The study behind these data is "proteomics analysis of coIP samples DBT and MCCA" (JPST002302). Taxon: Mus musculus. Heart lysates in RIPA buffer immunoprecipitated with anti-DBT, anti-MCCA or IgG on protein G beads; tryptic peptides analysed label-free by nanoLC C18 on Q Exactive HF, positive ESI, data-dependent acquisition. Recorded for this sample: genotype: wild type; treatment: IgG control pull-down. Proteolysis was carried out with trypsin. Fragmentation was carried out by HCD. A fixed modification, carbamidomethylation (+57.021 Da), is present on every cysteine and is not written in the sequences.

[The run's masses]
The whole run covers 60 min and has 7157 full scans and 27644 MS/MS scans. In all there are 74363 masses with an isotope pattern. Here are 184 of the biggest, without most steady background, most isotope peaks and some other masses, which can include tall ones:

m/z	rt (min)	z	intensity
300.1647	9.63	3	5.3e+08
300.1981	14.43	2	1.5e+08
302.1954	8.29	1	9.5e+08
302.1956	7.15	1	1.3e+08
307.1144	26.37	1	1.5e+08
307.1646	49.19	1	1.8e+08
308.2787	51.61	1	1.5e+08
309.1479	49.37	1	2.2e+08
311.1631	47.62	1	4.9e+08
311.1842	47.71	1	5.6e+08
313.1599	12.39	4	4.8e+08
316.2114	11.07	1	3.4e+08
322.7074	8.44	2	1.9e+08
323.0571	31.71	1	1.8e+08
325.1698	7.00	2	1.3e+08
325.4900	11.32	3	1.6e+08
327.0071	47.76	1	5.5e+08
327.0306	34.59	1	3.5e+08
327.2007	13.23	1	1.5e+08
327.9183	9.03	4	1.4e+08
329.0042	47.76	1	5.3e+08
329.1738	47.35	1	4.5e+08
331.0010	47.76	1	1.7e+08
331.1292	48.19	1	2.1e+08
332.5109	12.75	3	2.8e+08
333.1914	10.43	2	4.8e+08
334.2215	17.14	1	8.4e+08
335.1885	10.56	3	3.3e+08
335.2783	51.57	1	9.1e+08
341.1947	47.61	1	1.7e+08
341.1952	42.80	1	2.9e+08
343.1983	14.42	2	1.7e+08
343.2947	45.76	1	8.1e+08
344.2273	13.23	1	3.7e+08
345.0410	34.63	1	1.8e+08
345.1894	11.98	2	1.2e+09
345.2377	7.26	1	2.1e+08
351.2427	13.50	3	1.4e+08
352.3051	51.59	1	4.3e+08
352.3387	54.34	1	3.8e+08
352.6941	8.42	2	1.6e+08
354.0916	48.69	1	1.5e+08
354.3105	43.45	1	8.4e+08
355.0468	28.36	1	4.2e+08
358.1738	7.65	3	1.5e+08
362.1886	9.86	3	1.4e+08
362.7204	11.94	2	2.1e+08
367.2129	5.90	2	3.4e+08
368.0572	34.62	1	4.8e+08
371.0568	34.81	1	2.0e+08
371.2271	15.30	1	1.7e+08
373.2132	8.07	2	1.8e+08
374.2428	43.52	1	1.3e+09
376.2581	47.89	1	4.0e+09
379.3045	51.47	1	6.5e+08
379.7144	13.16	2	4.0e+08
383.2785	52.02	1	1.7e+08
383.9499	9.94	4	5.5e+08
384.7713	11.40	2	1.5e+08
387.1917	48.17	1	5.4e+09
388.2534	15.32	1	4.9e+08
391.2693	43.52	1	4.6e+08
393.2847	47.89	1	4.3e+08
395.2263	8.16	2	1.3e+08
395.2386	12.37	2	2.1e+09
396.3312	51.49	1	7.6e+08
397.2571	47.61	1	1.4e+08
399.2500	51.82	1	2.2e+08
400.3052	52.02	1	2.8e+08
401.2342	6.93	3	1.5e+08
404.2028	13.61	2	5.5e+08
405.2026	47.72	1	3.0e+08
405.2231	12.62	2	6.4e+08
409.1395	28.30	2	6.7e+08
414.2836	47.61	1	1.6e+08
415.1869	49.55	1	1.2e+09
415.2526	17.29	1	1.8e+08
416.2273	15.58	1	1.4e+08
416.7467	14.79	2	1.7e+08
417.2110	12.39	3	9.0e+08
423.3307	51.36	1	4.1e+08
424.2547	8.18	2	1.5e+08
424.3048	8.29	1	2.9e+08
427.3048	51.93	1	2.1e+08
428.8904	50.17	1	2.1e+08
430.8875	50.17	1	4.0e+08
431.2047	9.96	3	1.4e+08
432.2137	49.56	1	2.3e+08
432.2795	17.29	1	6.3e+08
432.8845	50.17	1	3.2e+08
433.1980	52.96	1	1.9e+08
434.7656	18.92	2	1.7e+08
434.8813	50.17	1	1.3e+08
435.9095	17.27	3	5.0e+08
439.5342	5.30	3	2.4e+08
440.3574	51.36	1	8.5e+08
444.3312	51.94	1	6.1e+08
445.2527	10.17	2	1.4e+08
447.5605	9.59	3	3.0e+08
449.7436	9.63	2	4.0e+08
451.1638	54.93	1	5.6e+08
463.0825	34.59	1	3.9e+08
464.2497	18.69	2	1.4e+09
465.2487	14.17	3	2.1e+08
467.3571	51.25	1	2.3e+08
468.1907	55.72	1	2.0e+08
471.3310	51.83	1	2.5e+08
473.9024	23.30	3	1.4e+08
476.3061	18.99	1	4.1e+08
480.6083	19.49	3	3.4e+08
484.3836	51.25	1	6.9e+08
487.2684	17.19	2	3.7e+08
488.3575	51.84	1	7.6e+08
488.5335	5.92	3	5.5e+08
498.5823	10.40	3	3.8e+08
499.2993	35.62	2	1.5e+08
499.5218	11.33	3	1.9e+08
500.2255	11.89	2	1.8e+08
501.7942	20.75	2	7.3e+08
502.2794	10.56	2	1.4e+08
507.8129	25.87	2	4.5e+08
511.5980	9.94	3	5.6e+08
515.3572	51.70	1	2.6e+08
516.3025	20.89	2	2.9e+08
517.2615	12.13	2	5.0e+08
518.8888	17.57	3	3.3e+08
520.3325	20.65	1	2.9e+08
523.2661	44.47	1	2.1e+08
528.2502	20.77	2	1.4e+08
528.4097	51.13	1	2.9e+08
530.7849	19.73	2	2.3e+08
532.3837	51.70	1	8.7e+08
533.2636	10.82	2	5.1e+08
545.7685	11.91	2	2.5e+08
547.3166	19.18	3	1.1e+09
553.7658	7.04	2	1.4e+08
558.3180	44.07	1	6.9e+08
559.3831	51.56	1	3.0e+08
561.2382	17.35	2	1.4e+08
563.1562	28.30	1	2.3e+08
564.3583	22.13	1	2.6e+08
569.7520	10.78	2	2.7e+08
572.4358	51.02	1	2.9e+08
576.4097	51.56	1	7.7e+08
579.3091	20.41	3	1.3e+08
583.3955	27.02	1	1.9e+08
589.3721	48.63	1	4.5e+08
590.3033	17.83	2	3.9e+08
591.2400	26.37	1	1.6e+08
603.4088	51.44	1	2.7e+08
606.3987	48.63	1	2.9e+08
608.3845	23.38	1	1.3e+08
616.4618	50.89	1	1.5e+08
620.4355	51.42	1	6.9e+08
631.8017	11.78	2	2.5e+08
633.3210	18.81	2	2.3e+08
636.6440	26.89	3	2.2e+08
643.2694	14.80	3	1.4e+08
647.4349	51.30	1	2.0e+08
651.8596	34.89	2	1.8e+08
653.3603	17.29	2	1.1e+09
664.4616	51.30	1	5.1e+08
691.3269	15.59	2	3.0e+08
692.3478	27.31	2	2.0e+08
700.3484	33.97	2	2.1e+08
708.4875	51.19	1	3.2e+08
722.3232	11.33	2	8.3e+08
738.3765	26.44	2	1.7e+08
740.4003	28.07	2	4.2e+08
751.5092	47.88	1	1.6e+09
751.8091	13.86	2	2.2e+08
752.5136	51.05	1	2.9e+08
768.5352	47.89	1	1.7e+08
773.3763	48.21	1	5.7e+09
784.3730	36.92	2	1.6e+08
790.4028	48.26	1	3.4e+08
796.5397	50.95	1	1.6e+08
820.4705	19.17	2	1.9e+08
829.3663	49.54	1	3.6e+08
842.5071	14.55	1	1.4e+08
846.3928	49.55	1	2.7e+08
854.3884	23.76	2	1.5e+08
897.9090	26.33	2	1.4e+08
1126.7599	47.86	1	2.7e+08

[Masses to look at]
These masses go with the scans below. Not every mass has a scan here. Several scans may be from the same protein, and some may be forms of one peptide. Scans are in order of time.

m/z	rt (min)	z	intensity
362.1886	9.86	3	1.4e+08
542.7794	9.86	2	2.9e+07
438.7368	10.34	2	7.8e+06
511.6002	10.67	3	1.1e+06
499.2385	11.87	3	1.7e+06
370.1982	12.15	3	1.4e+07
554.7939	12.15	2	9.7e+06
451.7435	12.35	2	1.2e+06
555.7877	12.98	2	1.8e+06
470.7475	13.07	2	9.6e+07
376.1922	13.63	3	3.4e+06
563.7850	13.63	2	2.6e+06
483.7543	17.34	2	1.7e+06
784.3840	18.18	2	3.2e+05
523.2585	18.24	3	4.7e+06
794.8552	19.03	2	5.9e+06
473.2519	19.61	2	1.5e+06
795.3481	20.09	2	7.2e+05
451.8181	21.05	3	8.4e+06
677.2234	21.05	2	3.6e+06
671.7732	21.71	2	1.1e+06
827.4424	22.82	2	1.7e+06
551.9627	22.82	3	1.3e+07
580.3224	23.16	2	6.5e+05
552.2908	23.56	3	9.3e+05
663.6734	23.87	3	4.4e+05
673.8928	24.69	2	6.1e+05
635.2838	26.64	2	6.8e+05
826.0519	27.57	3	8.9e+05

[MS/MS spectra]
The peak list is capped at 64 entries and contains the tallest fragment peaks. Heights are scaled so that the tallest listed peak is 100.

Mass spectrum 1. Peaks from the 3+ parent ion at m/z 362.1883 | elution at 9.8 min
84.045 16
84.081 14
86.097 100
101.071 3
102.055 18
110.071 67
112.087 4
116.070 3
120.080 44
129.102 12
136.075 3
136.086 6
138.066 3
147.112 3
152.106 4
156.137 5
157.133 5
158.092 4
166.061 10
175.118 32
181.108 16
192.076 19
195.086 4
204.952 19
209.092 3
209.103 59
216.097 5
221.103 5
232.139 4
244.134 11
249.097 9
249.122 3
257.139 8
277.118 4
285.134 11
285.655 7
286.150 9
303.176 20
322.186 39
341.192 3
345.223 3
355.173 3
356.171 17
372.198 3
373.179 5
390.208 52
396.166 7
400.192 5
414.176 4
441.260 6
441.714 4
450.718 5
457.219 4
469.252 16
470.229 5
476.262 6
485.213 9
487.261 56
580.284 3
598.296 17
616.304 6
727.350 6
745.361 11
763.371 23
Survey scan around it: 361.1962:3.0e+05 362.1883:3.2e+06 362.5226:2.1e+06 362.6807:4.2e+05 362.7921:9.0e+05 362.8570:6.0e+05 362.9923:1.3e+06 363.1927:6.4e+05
Marked peaks: 84.045 imm(E-H2O), 86.097 imm(L/I), 101.071 imm(Q), 102.055 imm(E), 110.071 imm(H), 112.087 imm(R-NH3), 120.080 imm(F), 157.133 a2, 158.092 y1-NH3, 175.118 y1, 181.108 internal AH-CO, 209.103 internal AH, 216.097 internal SQ, 244.134 y4 2+, 249.122 internal FE-CO, 257.139 internal HF-CO, 277.118 internal FE, 285.134 internal HF, 286.150 y2-NH3, 303.176 y2, 322.186 b3, 356.171 internal AHF, 372.198 y3-H2O, 373.179 y3-NH3, 390.208 y3, 396.166 internal HFE-H2O, 414.176 internal HFE, 441.260 a4, 441.714 y7-H2O 2+, 450.718 y7 2+, 469.252 b4, 485.213 internal AHFE, 487.261 y4, 580.284 b5-H2O, 598.296 b5, 616.304 y5, 745.361 y6-H2O, 763.371 y6
Putative peptide: LAHFEPSQR
Posterior probability: 99%
Source protein: ATP-dependent RNA helicase A (Dhx9, O70133)

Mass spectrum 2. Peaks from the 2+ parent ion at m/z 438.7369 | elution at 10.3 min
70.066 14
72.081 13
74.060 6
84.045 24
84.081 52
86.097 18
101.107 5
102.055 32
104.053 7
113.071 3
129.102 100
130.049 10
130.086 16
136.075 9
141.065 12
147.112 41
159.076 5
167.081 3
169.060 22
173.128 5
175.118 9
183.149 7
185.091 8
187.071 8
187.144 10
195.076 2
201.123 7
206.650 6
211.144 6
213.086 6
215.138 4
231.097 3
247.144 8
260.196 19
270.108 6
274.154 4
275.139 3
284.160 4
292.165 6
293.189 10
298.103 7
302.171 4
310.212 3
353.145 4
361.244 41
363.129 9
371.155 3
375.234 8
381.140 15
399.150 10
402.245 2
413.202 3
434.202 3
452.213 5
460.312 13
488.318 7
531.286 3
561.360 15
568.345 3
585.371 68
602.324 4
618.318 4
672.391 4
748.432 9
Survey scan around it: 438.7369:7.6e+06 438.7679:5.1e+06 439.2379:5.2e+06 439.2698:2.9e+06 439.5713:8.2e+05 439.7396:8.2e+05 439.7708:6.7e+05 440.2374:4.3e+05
Marked peaks: 72.081 imm(V), 74.060 imm(T), 84.045 imm(E-H2O), 84.081 imm(K-NH3), 86.097 imm(L/I), 101.107 imm(K), 102.055 a1, 129.102 y1-H2O, 130.086 y1-NH3, 147.112 y1, 159.076 a2, 169.060 b2-H2O, 187.071 b2, 260.196 y2, 284.160 internal TVT-H2O, 298.103 b3-H2O, 302.171 internal TVT, 361.244 y3, 399.150 b4-H2O, 460.312 y4, 561.360 y5, 672.391 y6-H2O
Putative peptide: EGETVTLK
Posterior probability: 99%
Source protein: Myomesin 2 (Myom2, Q14BI5)
Likely also present: KYPLVTR (2+, m/z 438.77): 175.118 y1, 292.165 b2, 375.234 y3, 488.318 y4, 585.371 y5, 748.432 y6

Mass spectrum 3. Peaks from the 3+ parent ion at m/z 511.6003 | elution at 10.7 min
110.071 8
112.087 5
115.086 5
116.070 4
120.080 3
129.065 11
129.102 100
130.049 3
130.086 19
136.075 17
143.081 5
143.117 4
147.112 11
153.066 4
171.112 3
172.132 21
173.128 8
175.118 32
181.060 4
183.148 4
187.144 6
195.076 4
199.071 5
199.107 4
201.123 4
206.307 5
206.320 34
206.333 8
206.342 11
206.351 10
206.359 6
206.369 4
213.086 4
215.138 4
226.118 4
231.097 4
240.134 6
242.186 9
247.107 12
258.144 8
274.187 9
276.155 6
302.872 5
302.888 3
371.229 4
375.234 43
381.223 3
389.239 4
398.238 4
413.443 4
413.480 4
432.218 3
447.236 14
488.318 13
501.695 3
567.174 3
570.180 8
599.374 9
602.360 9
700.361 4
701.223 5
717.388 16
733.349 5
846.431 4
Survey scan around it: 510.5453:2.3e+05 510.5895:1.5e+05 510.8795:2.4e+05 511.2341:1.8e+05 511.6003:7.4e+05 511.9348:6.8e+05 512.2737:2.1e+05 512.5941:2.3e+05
Marked peaks: 112.087 imm(R-NH3), 175.118 y1, 242.186 b2, 274.187 y2, 371.229 b3, 375.234 y3, 488.318 y4, 602.360 y5, 700.361 y6-NH3, 717.388 y6, 846.431 y7
Putative peptide: LKESQTQ[+0.9840]DNITVR
Posterior probability: 85%
Runners-up: LKESQ[+0.9840]TQDNITVR - 10%
Localization is not certain.
Source protein: Regulator of nonsense transcripts 1 (Upf1, Q9EPU0)

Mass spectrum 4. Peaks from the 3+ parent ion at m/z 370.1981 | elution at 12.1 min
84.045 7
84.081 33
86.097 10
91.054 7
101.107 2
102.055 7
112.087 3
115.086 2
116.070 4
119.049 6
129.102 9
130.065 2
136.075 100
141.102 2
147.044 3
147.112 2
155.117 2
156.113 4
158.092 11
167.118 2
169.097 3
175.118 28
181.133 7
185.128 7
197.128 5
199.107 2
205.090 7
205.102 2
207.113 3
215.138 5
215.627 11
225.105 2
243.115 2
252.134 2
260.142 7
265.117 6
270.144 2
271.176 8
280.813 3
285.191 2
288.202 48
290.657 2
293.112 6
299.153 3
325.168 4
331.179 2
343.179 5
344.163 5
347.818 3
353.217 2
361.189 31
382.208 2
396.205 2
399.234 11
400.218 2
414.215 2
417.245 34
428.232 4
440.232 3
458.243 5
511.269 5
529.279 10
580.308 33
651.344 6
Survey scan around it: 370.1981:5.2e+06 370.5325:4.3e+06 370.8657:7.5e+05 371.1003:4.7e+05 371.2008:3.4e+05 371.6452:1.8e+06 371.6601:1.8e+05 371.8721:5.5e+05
Marked peaks: 84.045 imm(E-H2O), 84.081 imm(K-NH3), 86.097 imm(L/I), 101.107 a1, 102.055 imm(E), 112.087 imm(R-NH3), 136.075 imm(Y), 141.102 internal PA-CO, 158.092 y1-NH3, 169.097 internal PA, 175.118 y1, 199.107 internal TP, 243.115 b2-NH3, 252.134 internal TPA-H2O, 260.142 b2, 265.117 internal YE-CO, 270.144 internal TPA, 271.176 y2-NH3, 288.202 y2, 290.657 y4 2+, 293.112 internal YE, 343.179 b3-H2O, 344.163 b3-NH3, 361.189 b3, 399.234 y3-H2O, 400.218 y3-NH3, 417.245 y3, 440.232 b4-H2O, 458.243 b4, 511.269 b5-H2O, 529.279 b5, 580.308 y4, 651.344 y5
Putative peptide: KMTPAYEIR
Posterior probability: 99%
Source protein: ATP-dependent RNA helicase A (Dhx9, O70133)

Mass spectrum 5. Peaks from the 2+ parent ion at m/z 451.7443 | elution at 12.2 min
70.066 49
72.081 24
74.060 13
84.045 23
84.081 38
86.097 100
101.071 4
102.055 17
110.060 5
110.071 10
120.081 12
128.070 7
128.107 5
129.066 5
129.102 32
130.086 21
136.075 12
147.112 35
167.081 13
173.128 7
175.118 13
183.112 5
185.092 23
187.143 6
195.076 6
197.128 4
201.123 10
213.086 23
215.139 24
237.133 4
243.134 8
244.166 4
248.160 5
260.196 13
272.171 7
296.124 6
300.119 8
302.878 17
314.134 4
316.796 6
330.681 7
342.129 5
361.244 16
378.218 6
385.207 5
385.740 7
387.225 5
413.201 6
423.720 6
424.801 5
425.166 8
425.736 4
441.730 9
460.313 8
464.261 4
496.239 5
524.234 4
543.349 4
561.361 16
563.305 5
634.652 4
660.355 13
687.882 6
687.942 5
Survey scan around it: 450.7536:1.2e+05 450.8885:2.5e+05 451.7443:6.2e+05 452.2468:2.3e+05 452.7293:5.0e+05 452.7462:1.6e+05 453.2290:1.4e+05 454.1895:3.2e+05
Against scan 2, this peptide measures about 26.01 Da heavier. Shared peaks include scan 2's y1, y2, y3, y4 and y5. Moved by the same mass: scan 2's b2 to 213.086.
Marked peaks: 72.081 imm(V), 74.060 imm(T), 84.045 imm(E-H2O), 84.081 imm(K-NH3), 86.097 imm(L/I), 102.055 imm(E), 128.070 a1, 129.102 y1-H2O, 130.086 y1-NH3, 147.112 y1, 173.128 internal TV-CO, 183.112 internal TV-H2O, 185.092 a2, 187.143 internal TL-CO, 195.076 b2-H2O, 197.128 internal TL-H2O, 201.123 internal TV, 213.086 b2, 215.139 internal TL, 260.196 y2, 314.134 a3, 342.129 b3, 361.244 y3, 425.166 b4-H2O, 460.313 y4, 524.234 b5-H2O, 543.349 y5-H2O, 561.361 y5
Putative peptide: [+26.0157]-EGETVTLK
Posterior probability: 85%
Source protein: Myomesin 2 (Myom2, Q14BI5)

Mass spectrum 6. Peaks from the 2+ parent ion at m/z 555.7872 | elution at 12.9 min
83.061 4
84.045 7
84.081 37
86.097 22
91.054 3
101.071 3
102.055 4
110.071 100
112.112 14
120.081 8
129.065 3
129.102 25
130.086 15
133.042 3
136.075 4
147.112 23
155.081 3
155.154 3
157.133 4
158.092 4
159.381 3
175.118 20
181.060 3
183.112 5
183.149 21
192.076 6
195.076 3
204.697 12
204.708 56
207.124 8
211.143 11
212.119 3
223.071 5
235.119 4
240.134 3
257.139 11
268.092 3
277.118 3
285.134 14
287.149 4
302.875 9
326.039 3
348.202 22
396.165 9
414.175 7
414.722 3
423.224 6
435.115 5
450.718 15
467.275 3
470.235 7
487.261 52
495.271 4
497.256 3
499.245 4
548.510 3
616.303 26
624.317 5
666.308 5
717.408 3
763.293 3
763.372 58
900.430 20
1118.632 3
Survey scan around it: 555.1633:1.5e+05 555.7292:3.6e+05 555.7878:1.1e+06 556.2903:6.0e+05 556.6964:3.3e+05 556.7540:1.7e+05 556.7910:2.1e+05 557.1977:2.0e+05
Compared with scan 1, this peptide measures about 26.02 Da heavier. Recurring here: scan 1's y1, y4, y5, y6 and y7 2+. Moved by the same mass: scan 1's b3 to 348.202, b4 to 495.271, b5 to 624.317.
Marked peaks: 84.045 imm(E-H2O), 86.097 imm(L/I), 101.071 imm(Q), 102.055 imm(E), 110.071 imm(H), 112.112 a1, 120.081 imm(F), 158.092 y1-NH3, 175.118 y1, 183.149 a2, 211.143 b2, 257.139 internal HF-CO, 277.118 internal FE, 285.134 internal HF, 348.202 b3, 396.165 internal HFE-H2O, 414.175 internal HFE, 450.718 y7 2+, 467.275 a4, 470.235 y4-NH3, 487.261 y4, 495.271 b4, 616.303 y5, 624.317 b5, 763.372 y6, 900.430 y7
Putative peptide: [+26.0157]-LAHFEPSQR
Posterior probability: 50%
Source protein: ATP-dependent RNA helicase A (Dhx9, O70133), if the peptide is right

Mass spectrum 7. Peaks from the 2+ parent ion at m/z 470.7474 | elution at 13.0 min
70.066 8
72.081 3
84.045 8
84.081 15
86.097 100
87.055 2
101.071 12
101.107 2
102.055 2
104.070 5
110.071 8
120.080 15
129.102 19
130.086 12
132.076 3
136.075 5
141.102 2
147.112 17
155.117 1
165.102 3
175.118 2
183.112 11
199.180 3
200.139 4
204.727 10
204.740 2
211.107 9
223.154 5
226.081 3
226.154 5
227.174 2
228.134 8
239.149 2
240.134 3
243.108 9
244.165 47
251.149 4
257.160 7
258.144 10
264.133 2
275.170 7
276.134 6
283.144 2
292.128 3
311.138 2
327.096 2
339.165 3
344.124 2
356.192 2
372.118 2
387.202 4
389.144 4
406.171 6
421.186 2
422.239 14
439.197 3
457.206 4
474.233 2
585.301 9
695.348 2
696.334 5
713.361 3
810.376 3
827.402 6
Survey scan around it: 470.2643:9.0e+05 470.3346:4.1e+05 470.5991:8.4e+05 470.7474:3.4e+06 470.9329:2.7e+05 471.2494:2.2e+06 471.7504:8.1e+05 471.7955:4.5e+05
Marked peaks: 84.045 imm(Q-NH3), 84.081 imm(K-NH3), 86.097 imm(L/I), 87.055 imm(N), 101.071 imm(Q), 101.107 imm(K), 120.080 imm(F), 129.102 y1-H2O, 130.086 y1-NH3, 136.075 imm(Y), 147.112 y1, 200.139 a2, 211.107 b2-NH3, 228.134 b2, 243.108 internal NQ, 257.160 y2-H2O, 258.144 y2-NH3, 264.133 internal QY-CO, 275.170 y2, 276.134 internal FQ, 283.144 internal YF-CO, 292.128 internal QY, 311.138 internal YF, 339.165 b3-NH3, 356.192 b3, 406.171 internal NQY, 422.239 y3, 439.197 internal QYF, 585.301 y4, 696.334 y5-NH3, 713.361 y5, 810.376 y6-NH3, 827.402 y6
Putative peptide: LNQYFQK
Posterior probability: 99%
Source protein: ATP-dependent RNA helicase A (Dhx9, O70133)

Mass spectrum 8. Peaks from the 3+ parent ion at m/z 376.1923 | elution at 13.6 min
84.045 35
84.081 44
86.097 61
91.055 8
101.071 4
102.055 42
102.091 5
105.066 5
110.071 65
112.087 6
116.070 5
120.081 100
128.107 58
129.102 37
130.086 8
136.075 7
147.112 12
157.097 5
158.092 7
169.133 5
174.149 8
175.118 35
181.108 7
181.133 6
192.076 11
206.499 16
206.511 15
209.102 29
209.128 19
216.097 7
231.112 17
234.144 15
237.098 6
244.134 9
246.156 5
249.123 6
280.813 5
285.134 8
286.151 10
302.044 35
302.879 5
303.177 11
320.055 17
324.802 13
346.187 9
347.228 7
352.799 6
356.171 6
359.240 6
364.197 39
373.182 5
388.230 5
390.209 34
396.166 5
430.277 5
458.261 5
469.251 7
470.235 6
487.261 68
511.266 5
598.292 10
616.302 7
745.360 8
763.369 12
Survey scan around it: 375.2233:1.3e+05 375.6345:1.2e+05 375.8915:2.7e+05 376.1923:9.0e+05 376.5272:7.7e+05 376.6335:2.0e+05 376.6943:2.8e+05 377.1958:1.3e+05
Against scan 1, this peptide measures about 42.01 Da heavier. Shared peaks include that scan's y1, y2, y3, y4, y4 2+, y5 and y6. Shifted by that mass: scan 1's b3 to 364.197, b4 to 511.266.
Marked peaks: 84.045 imm(E-H2O), 86.097 imm(L/I), 101.071 imm(Q), 102.055 imm(E), 110.071 imm(H), 112.087 imm(R-NH3), 120.081 imm(F), 128.107 a1, 158.092 y1-NH3, 175.118 y1, 181.108 internal AH-CO, 209.102 internal AH, 209.128 b2-H2O, 216.097 internal SQ, 244.134 y4 2+, 285.134 internal HF, 286.151 y2-NH3, 303.177 y2, 346.187 b3-H2O, 356.171 internal AHF, 364.197 b3, 373.182 y3-NH3, 390.209 y3, 469.251 y4-H2O, 470.235 y4-NH3, 487.261 y4, 511.266 b4, 598.292 y5-H2O, 616.302 y5, 745.360 y6-H2O, 763.369 y6
Putative peptide: [+42.0106]-LAHFEPSQR
Posterior probability: 80%
Source protein: ATP-dependent RNA helicase A (Dhx9, O70133), if the peptide is right

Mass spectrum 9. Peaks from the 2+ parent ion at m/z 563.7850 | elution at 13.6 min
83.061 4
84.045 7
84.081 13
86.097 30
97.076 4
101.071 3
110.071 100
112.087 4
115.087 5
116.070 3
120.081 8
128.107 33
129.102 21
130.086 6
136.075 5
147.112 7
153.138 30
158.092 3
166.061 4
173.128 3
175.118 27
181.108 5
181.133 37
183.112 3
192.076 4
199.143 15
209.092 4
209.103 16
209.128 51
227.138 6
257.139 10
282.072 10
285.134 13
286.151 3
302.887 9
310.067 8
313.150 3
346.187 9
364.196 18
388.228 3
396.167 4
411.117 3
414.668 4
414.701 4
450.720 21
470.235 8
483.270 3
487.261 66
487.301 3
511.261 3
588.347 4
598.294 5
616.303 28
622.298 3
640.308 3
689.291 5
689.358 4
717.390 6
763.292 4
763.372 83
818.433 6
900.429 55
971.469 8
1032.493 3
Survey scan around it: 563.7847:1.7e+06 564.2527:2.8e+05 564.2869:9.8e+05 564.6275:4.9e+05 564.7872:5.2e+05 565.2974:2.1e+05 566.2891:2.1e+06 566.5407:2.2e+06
Compared with scan 1, the neutral mass is about 42.01 Da heavier. The peaks in common include scan 1's y1, y4, y5, y6 and y7 2+. Shifted by that mass: that scan's b3 to 364.196, b4 to 511.261, b5 to 640.308.
Marked peaks: 84.045 imm(E-H2O), 86.097 imm(L/I), 101.071 imm(Q), 110.071 imm(H), 112.087 imm(R-NH3), 120.081 imm(F), 128.107 a1, 158.092 y1-NH3, 175.118 y1, 181.108 internal AH-CO, 199.143 a2, 209.103 internal AH, 209.128 b2-H2O, 227.138 b2, 257.139 internal HF-CO, 285.134 internal HF, 286.151 y2-NH3, 313.150 internal PSQ, 346.187 b3-H2O, 364.196 b3, 450.720 y7 2+, 470.235 y4-NH3, 483.270 a4, 487.261 y4, 511.261 b4, 598.294 y5-H2O, 616.303 y5, 622.298 b5-H2O, 640.308 b5, 763.372 y6, 900.429 y7, 971.469 y8
Putative peptide: [+42.0106]-LAHFEPSQR
Posterior probability: 80%
Source protein: ATP-dependent RNA helicase A (Dhx9, O70133), if the peptide is right

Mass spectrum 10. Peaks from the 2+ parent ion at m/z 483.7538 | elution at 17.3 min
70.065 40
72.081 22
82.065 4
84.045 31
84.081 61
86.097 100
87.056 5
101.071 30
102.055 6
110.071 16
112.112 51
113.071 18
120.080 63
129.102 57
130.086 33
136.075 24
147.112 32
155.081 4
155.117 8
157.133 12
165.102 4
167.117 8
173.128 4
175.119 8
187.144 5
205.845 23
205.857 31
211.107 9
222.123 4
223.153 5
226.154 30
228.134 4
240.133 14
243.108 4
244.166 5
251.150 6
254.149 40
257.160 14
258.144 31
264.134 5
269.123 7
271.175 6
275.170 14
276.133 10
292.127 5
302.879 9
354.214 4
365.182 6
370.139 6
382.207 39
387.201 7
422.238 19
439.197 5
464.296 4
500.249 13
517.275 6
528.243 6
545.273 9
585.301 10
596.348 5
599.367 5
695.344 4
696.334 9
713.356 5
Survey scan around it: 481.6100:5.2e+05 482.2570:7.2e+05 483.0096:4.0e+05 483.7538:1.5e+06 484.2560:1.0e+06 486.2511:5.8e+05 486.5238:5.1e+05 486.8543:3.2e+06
Compared with scan 7, this peptide measures about 26.01 Da heavier. Shared peaks include scan 7's y1, y2, y3, y4 and y5. Shifted by that mass: scan 7's b2 to 254.149, b3 to 382.207.
Marked peaks: 84.045 imm(Q-NH3), 84.081 imm(K-NH3), 86.097 imm(L/I), 87.056 imm(N), 101.071 imm(Q), 112.112 a1, 120.080 imm(F), 129.102 y1-H2O, 130.086 y1-NH3, 136.075 imm(Y), 147.112 y1, 226.154 a2, 243.108 internal NQ, 254.149 b2, 257.160 y2-H2O, 258.144 y2-NH3, 264.134 internal QY-CO, 275.170 y2, 276.133 internal FQ, 292.127 internal QY, 354.214 a3, 365.182 b3-NH3, 382.207 b3, 422.238 y3, 439.197 internal QYF, 517.275 a4, 528.243 b4-NH3, 545.273 b4, 585.301 y4, 696.334 y5-NH3, 713.356 y5
Putative peptide: [+26.0157]-LNQYFQK
Posterior probability: 85%
Source protein: ATP-dependent RNA helicase A (Dhx9, O70133)

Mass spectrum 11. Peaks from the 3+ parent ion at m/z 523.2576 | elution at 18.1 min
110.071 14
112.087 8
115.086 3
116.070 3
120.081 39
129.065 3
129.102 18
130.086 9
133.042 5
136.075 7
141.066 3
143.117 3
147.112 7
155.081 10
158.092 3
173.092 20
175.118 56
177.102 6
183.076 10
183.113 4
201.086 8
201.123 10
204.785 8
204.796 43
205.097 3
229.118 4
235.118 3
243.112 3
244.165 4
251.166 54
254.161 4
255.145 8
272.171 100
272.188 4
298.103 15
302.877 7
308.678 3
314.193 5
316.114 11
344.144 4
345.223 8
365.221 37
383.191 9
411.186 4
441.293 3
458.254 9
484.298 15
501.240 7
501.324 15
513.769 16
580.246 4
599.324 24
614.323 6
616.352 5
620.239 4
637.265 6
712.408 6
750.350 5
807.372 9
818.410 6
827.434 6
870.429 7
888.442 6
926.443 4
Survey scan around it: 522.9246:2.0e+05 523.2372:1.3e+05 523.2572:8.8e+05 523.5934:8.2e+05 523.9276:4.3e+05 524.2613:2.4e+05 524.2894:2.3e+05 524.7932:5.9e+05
Marked peaks: 110.071 imm(H), 112.087 imm(R-NH3), 120.081 imm(F), 158.092 a2, 175.118 y1, 254.161 y2-H2O, 255.145 y2-NH3, 272.171 y2, 298.103 b3-NH3, 501.240 y4, 580.246 b5, 614.323 y5, 620.239 b6-NH3, 637.265 b6, 750.350 b7, 807.372 b8, 818.410 y7
Putative peptide: ANEHQGIGFLNDPR
Posterior probability: 99%
Source protein: Regulator of nonsense transcripts 1 (Upf1, Q9EPU0)

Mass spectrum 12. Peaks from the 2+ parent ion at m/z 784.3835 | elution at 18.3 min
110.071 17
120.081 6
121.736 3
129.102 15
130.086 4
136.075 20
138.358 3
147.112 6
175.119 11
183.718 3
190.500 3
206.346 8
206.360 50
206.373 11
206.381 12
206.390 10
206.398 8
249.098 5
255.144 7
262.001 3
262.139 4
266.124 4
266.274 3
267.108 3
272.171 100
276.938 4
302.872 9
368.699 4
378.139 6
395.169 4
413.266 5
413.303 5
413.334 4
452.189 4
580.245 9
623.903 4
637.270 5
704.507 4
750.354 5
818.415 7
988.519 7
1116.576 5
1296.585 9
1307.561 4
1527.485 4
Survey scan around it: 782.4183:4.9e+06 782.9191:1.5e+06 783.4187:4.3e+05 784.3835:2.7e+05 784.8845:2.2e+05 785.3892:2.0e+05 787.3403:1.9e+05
The same neutral mass as scan 11, in a different charge state and at about the same time. The peaks in common include scan 11's b5, b6, b7, y1, y2 and y7.
Marked peaks: 110.071 imm(H), 120.081 imm(F), 175.119 y1, 249.098 internal EH-H2O, 255.144 y2-NH3, 266.124 internal HQ, 267.108 internal EH, 272.171 y2, 395.169 internal EHQ, 452.189 b4, 580.245 b5, 637.270 b6, 750.354 b7, 818.415 y7, 988.519 y9, 1116.576 y10, 1296.585 b12
Putative peptide: ANEHQGIGFLNDPR
Posterior probability: 90%
Source protein: Regulator of nonsense transcripts 1 (Upf1, Q9EPU0)

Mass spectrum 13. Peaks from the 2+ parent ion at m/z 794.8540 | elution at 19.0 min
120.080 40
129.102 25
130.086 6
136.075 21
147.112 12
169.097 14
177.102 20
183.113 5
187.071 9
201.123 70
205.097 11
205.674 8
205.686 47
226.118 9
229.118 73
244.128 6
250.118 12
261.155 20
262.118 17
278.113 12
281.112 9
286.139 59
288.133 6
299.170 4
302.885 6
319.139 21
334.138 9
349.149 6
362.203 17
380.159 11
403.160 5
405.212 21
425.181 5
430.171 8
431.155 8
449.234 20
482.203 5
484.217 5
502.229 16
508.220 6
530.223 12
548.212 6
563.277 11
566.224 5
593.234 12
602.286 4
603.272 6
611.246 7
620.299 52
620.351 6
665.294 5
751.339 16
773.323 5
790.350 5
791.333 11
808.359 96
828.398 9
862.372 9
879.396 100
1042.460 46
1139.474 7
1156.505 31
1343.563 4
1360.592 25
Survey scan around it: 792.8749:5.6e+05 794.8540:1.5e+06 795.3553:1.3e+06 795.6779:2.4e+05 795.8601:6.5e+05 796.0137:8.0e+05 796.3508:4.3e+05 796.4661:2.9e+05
Marked peaks: 120.080 imm(F), 129.102 y1-H2O, 130.086 y1-NH3, 136.075 imm(Y), 147.112 y1, 177.102 internal GF-CO, 187.071 internal EG, 201.123 a2, 205.097 internal GF, 229.118 b2, 244.128 y2-NH3, 250.118 internal NY-CO, 261.155 y2, 262.118 internal FN, 278.113 internal NY, 286.139 b3, 319.139 internal GFN, 334.138 internal EGF, 349.149 internal NYA, 362.203 y3, 425.181 internal FNY, 449.234 y4, 482.203 internal GFNY, 530.223 b5-NH3, 563.277 y5, 602.286 y6-H2O, 603.272 y6-NH3, 620.299 y6, 751.339 y7, 790.350 y8-H2O, 791.333 y8-NH3, 808.359 y8, 862.372 y9-NH3, 879.396 y9, 1042.460 y10, 1139.474 y11-NH3, 1156.505 y11, 1343.563 y13-NH3, 1360.592 y13
Putative peptide: VEGFNYAGMGNSTNK
Posterior probability: 99%
Source protein: ATP-dependent RNA helicase A (Dhx9, O70133)

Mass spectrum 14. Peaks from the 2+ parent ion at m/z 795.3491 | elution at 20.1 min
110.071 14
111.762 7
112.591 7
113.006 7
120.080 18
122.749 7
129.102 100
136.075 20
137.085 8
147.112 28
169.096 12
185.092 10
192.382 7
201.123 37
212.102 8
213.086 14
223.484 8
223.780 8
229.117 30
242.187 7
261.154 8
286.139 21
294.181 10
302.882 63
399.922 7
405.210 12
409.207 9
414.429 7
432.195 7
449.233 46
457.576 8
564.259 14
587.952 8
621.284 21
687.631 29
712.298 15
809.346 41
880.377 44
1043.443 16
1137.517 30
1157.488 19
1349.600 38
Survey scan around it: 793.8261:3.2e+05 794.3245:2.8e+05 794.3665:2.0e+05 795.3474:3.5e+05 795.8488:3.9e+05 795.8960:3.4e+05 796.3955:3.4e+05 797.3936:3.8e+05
Against scan 13, the neutral mass is about 0.99 Da heavier. Shared peaks include scan 13's b2, b3, y1, y2 and y4. Shifted by that mass: scan 13's y5 to 564.259, y6 to 621.284, y8 to 809.346, y9 to 880.377, y10 to 1043.443.
Marked peaks: 120.080 imm(F), 129.102 y1-H2O, 136.075 imm(Y), 147.112 y1, 201.123 a2, 229.117 b2, 261.154 y2, 286.139 b3, 449.233 y4, 564.259 y5, 621.284 y6, 809.346 y8, 880.377 y9, 1043.443 y10, 1157.488 y11
Putative peptide: VEGFNYAGMGN[+0.9840]STNK
Posterior probability: 98%
Source protein: ATP-dependent RNA helicase A (Dhx9, O70133)

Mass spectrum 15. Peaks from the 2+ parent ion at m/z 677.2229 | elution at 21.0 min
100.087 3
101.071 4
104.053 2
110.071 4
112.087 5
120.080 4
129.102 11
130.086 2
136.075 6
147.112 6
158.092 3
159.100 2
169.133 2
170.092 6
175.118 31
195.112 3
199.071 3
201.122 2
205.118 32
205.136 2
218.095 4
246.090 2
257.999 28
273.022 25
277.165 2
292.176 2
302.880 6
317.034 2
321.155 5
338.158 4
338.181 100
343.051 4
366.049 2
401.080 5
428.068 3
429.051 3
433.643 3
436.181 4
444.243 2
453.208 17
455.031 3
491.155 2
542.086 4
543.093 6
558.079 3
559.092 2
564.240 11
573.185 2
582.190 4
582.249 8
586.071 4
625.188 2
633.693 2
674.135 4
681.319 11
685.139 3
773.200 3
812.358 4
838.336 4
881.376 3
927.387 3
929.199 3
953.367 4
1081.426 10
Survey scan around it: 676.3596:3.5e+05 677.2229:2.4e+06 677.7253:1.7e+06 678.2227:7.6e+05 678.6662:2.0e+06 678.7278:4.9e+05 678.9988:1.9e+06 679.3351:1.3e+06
Marked peaks: 101.071 imm(Q), 104.053 imm(M), 112.087 imm(R-NH3), 136.075 imm(Y), 158.092 y1-NH3, 175.118 y1, 218.095 a2, 246.090 b2, 321.155 y2-NH3, 338.181 y2, 436.181 y3-NH3, 453.208 y3, 542.086 b4, 564.240 y4-H2O, 582.249 y4, 681.319 y5, 812.358 y6
Putative peptide: NMQDMVEDYR plus an iron(III) ion in place of three protons (+52.911 Da), site not determined
Posterior probability: 90%
Source protein: Keratin, type II cytoskeletal 1 (KRT1, P04264, Homo sapiens) (or a close relative), a common contaminant

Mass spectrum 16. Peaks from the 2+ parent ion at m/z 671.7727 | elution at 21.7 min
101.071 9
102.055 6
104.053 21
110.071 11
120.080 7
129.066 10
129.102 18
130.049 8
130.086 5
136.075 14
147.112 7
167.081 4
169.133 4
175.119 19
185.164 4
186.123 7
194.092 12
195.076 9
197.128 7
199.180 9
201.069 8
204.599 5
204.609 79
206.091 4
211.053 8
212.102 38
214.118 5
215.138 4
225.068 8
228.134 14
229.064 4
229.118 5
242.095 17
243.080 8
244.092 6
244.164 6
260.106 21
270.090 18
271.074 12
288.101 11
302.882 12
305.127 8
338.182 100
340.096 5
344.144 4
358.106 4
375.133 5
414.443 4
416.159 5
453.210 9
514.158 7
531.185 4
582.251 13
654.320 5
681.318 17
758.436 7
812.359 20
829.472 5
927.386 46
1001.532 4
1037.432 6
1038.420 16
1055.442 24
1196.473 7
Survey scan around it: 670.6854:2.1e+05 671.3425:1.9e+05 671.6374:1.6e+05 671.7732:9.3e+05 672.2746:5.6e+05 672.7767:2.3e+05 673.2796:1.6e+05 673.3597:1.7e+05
Against scan 15, the neutral mass is about 10.90 Da lighter. Recurring here: scan 15's y1, y2, y3, y4, y5 and y6. Moved by the same mass: scan 15's b4 to 531.185.
Marked peaks: 101.071 imm(Q), 102.055 imm(E), 104.053 imm(M), 136.075 imm(Y), 175.119 y1, 229.118 internal VE, 244.092 internal QD, 260.106 a2, 270.090 b2-H2O, 271.074 b2-NH3, 288.101 b2, 338.182 y2, 344.144 internal VED, 375.133 internal QDM, 416.159 b3, 453.210 y3, 514.158 b4-NH3, 531.185 b4, 582.251 y4, 681.318 y5, 812.359 y6, 927.386 y7, 1037.432 y8-H2O, 1038.420 y8-NH3, 1055.442 y8
Putative peptide: [+26.0157]-NM[+15.9949]QDMVEDYR
Posterior probability: 85%
Source protein: Keratin, type II cytoskeletal 1 (KRT1, P04264, Homo sapiens) (or a close relative), a common contaminant

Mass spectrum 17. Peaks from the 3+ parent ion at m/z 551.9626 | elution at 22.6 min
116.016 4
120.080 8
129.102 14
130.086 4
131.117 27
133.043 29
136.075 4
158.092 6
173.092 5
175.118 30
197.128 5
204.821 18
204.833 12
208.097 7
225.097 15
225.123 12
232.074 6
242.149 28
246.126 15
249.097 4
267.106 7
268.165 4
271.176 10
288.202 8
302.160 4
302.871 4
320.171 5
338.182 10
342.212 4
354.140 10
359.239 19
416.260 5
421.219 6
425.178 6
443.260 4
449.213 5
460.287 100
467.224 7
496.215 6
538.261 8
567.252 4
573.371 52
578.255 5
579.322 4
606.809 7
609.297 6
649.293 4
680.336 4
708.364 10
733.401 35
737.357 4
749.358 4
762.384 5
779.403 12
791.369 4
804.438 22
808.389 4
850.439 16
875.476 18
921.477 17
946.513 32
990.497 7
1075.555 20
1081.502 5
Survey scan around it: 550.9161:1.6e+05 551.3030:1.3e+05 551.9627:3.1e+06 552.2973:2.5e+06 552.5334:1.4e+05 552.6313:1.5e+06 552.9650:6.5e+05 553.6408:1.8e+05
Marked peaks: 133.043 imm(C(cam)), 158.092 y1-NH3, 173.092 internal TA, 175.118 y1, 225.097 internal SH, 225.123 b2-NH3, 232.074 internal AC, 242.149 b2, 249.097 internal HE-H2O, 267.106 internal HE, 271.176 y2-NH3, 288.202 y2, 320.171 internal ISH-H2O, 338.182 internal ISH, 342.212 y3-NH3, 354.140 internal SHE, 359.239 y3, 425.178 internal SHEA, 443.260 y4-NH3, 460.287 y4, 467.224 internal ISHE, 573.371 y5, 579.322 b5, 606.809 y11 2+, 708.364 b6, 733.401 y6, 779.403 b7, 804.438 y7, 850.439 b8, 875.476 y8, 921.477 b9, 946.513 y9, 1075.555 y10, 1081.502 b10
Putative peptide: LQISHEAAACITALR
Posterior probability: 99%
Source protein: a variant or close relative of ATP-dependent RNA helicase A (Dhx9, O70133)

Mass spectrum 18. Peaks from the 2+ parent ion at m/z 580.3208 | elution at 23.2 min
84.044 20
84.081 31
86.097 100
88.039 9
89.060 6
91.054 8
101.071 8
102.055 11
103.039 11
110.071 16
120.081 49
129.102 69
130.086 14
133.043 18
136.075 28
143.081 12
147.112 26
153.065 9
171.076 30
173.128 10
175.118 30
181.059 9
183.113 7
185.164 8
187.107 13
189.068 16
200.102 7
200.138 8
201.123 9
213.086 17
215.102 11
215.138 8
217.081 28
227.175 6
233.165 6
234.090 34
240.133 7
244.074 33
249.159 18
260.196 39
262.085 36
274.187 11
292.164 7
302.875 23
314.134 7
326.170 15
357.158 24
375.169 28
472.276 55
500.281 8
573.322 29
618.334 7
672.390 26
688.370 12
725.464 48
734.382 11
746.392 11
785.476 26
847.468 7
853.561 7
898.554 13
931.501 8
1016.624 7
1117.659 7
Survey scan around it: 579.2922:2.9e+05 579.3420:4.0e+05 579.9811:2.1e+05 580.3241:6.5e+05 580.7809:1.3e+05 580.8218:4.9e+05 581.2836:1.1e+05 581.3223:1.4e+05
Marked peaks: 84.081 imm(K-NH3), 86.097 imm(L/I), 88.039 imm(D), 129.102 y1-H2O, 130.086 y1-NH3, 133.043 a1, 147.112 y1, 173.128 internal VT-CO, 183.113 internal VT-H2O, 201.123 internal VT, 213.086 internal PD, 215.138 internal TL, 227.175 internal LL, 234.090 a2, 244.074 b2-H2O, 260.196 y2, 262.085 b2, 314.134 internal TPD, 326.170 internal PDL, 357.158 b3-H2O, 375.169 b3, 472.276 y4, 573.322 y5, 672.390 y6, 688.370 b6, 785.476 y7, 898.554 y8
Putative peptide: CTLLVTPDLK
Posterior probability: 99%
Source protein: Myomesin 2 (Myom2, Q14BI5)

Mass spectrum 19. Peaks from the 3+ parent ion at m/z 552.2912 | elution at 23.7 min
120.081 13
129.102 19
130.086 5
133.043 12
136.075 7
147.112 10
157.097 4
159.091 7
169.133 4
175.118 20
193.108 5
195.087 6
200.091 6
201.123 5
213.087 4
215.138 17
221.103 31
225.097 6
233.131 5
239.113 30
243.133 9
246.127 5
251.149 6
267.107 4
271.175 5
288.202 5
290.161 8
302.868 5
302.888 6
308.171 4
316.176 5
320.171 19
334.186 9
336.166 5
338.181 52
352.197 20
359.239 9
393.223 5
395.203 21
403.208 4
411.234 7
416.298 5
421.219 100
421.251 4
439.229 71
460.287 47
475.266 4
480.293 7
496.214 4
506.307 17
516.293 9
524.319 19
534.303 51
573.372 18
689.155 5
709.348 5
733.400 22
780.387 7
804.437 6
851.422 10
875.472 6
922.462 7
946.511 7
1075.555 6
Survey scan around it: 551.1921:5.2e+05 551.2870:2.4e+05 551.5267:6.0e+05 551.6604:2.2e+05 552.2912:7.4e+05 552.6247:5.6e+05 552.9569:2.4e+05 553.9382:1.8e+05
Against scan 17, the neutral mass is about 0.99 Da heavier. Recurring here: that scan's y3, y4, y5, y6, y7, y8, y9 and y10. Moved by the same mass: scan 17's b2 to 243.133, b6 to 709.348, b7 to 780.387, b8 to 851.422, b9 to 922.462.
Marked peaks: 133.043 imm(C(cam)), 175.118 y1, 215.138 a2, 243.133 b2, 271.175 y2-NH3, 288.202 y2, 320.171 internal ISH-H2O, 338.181 internal ISH, 359.239 y3, 460.287 y4, 573.372 y5, 709.348 b6, 733.400 y6, 780.387 b7, 804.437 y7, 851.422 b8, 875.472 y8, 922.462 b9, 946.511 y9, 1075.555 y10
Putative peptide: LQ[+0.9840]ISHEAAACITALR
Posterior probability: 98%
Source protein: a variant or close relative of ATP-dependent RNA helicase A (Dhx9, O70133)

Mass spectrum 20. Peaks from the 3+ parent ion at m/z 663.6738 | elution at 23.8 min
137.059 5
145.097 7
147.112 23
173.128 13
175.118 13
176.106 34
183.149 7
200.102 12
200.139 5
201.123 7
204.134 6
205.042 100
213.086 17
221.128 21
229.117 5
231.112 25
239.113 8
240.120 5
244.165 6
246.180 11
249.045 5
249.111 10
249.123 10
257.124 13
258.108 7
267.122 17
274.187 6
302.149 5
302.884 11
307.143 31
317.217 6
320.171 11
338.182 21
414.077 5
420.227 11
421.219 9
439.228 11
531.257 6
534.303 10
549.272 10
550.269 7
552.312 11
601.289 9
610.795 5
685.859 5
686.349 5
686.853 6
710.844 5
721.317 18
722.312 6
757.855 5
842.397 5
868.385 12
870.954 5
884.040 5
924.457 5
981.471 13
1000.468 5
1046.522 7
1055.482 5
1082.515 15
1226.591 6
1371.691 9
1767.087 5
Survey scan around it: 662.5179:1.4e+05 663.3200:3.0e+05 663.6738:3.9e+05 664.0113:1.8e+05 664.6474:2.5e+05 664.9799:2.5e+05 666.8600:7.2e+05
Marked peaks: 147.112 y1, 221.128 a2, 231.112 b2-H2O, 246.180 y2, 249.123 b2, 302.149 b3-H2O, 317.217 y3, 601.289 b6-NH3, 686.349 y12 2+, 686.853 y12 2+ M+1, 870.954 y16 2+, 1046.522 y9, 1371.691 y12
Putative peptide: FTAQGLPDLN[+0.9840]HSQVYAVK
Posterior probability: 50%
Runners-up: FTAQGLPDLNHSQ[+0.9840]VYAVK - 35%
Localization is not certain.
Source protein: Regulator of nonsense transcripts 1 (Upf1, Q9EPU0)

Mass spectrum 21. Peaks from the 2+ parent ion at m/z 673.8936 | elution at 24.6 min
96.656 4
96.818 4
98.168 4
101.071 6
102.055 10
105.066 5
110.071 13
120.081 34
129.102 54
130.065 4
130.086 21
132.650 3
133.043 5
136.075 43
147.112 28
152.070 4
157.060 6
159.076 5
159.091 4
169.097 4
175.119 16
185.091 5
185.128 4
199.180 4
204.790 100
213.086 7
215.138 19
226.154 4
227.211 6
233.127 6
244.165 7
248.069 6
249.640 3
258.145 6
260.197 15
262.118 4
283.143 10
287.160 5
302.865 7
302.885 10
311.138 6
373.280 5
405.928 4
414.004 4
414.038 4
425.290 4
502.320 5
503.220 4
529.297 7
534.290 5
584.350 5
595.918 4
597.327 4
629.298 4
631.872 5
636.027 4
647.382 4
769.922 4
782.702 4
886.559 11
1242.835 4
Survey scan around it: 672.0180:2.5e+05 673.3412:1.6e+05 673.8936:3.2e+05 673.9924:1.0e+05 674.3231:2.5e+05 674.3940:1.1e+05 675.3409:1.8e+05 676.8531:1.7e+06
Marked peaks: none made
Putative peptide: unknown

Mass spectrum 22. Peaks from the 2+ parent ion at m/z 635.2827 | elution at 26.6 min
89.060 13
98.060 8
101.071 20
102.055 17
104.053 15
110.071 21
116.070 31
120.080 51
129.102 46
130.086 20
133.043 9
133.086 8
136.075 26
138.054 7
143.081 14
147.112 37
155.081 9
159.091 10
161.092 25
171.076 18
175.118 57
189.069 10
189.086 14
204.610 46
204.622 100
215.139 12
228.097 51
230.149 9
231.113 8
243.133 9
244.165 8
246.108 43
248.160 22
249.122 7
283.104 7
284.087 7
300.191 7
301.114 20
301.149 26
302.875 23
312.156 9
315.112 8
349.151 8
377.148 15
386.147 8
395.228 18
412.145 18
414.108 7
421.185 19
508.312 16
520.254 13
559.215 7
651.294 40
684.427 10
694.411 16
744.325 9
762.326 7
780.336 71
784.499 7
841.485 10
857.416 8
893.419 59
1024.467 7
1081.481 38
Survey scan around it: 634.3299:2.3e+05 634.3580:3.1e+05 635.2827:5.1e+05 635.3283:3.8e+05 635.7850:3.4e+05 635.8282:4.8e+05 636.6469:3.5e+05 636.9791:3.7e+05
Marked peaks: 102.055 imm(E), 104.053 imm(M), 161.092 a2, 171.076 b2-H2O, 175.118 y1, 189.086 b2, 228.097 b3-H2O, 246.108 b3, 349.151 a4, 377.148 b4, 421.185 y3, 520.254 y4, 651.294 y5, 762.326 y6-H2O, 780.336 y6, 893.419 y7, 1024.467 y8, 1081.481 y9
Putative peptide: STGMIEMVMDR
Posterior probability: 99%
Source protein: Myomesin 2 (Myom2, Q14BI5)

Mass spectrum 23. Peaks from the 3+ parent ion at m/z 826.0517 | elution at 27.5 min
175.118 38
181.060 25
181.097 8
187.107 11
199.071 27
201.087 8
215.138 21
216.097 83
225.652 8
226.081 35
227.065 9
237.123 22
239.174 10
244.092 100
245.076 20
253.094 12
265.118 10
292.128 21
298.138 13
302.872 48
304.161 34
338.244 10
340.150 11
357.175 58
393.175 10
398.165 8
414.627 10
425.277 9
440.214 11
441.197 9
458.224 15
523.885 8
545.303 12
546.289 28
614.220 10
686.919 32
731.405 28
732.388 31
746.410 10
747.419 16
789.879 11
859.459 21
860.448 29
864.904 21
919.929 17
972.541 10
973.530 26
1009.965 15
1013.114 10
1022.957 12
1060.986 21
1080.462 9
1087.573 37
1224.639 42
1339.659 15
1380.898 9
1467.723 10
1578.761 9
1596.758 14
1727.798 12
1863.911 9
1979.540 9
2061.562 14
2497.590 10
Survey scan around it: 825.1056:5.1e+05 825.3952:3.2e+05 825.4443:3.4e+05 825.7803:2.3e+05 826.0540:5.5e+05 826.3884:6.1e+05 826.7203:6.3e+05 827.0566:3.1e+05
Marked peaks: 175.118 y1, 187.107 internal SV, 215.138 internal LT, 216.097 a2, 226.081 b2-H2O, 227.065 b2-NH3, 237.123 internal TY-CO, 244.092 b2, 253.094 internal DH, 265.118 internal TY, 292.128 internal YQ, 304.161 y2, 340.150 b3-NH3, 357.175 b3, 393.175 internal TYQ, 440.214 b4-H2O, 441.197 b4-NH3, 458.224 b4, 545.303 y4, 731.405 y6, 789.879 y13-H2O 2+, 860.448 y7, 973.530 y8, 1009.965 y16 2+, 1022.957 b17 2+, 1087.573 y9, 1224.639 y10, 1339.659 y11, 1467.723 y12, 1578.761 y13-H2O, 1596.758 y13, 1727.798 y14
Putative peptide: NELTYQMEQDHNLQ[+0.9840]SVLQER
Posterior probability: 45%
Runners-up: NELTYQMEQDHNLQSVLQ[+0.9840]ER - 40%; NELTYQMEQDHN[+0.9840]LQSVLQER - 10%
Localization is not certain.
Source protein: ATP-dependent RNA helicase A (Dhx9, O70133)

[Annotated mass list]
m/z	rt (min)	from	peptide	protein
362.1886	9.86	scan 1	LAHFEPSQR	Dhx9
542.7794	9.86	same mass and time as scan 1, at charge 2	LAHFEPSQR	Dhx9
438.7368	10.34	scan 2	EGETVTLK	Myom2
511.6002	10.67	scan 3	LKESQTQ[+0.9840]DNITVR (site uncertain)	Upf1
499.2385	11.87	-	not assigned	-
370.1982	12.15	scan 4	KMTPAYEIR	Dhx9
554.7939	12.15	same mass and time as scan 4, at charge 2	KMTPAYEIR	Dhx9
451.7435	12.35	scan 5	[+26.0157]-EGETVTLK	Myom2
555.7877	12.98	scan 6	[+26.0157]-LAHFEPSQR (uncertain)	Dhx9, if the peptide is right
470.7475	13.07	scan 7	LNQYFQK	Dhx9
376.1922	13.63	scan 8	[+42.0106]-LAHFEPSQR (uncertain)	Dhx9, if the peptide is right
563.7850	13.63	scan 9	[+42.0106]-LAHFEPSQR (uncertain)	Dhx9, if the peptide is right
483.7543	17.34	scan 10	[+26.0157]-LNQYFQK	Dhx9
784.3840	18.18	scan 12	ANEHQGIGFLNDPR	Upf1
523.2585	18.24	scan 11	ANEHQGIGFLNDPR	Upf1
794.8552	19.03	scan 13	VEGFNYAGMGNSTNK	Dhx9
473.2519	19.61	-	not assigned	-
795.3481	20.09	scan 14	VEGFNYAGMGN[+0.9840]STNK	Dhx9
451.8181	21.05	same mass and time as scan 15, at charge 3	NMQDMVEDYR with an iron(III) ion in place of three protons (+52.911 Da) (unlocalised)	KRT1 of Homo sapiens (or a close relative), a contaminant
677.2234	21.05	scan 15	NMQDMVEDYR, carrying an iron(III) ion in place of three protons (+52.911 Da) at an undetermined site	KRT1 of Homo sapiens (or a close relative), a contaminant
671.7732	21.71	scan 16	[+26.0157]-NM[+15.9949]QDMVEDYR	KRT1 of Homo sapiens (or a close relative), a contaminant
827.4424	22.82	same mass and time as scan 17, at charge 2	LQISHEAAACITALR	a variant or close relative of Dhx9
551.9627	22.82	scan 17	LQISHEAAACITALR	a variant or close relative of Dhx9
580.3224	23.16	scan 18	CTLLVTPDLK	Myom2
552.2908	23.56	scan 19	LQ[+0.9840]ISHEAAACITALR	a variant or close relative of Dhx9
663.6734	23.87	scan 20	FTAQGLPDLN[+0.9840]HSQVYAVK (site uncertain)	Upf1
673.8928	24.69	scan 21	not assigned	-
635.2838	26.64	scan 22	STGMIEMVMDR	Myom2
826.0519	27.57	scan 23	NELTYQMEQDHNLQ[+0.9840]SVLQER (site uncertain)	Dhx9

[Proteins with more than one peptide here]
- Scans 1, 4, 7, 10, 13, 14, 17, 19 and 23: 6 peptides of ATP-dependent RNA helicase A (Dhx9, O70133) or of its close relatives. Scans 6, 8 and 9 may belong here too.
- Scans 2, 5, 18 and 22: 3 peptides of Myomesin 2 (Myom2, Q14BI5). These scans cover residues 291-308 and 1069-1079 of its 1463 residues.
- Scans 3, 11, 12 and 20: 3 peptides of Regulator of nonsense transcripts 1 (Upf1, Q9EPU0). These scans cover residues 315-327, 469-486 and 850-863 of its 1124 residues.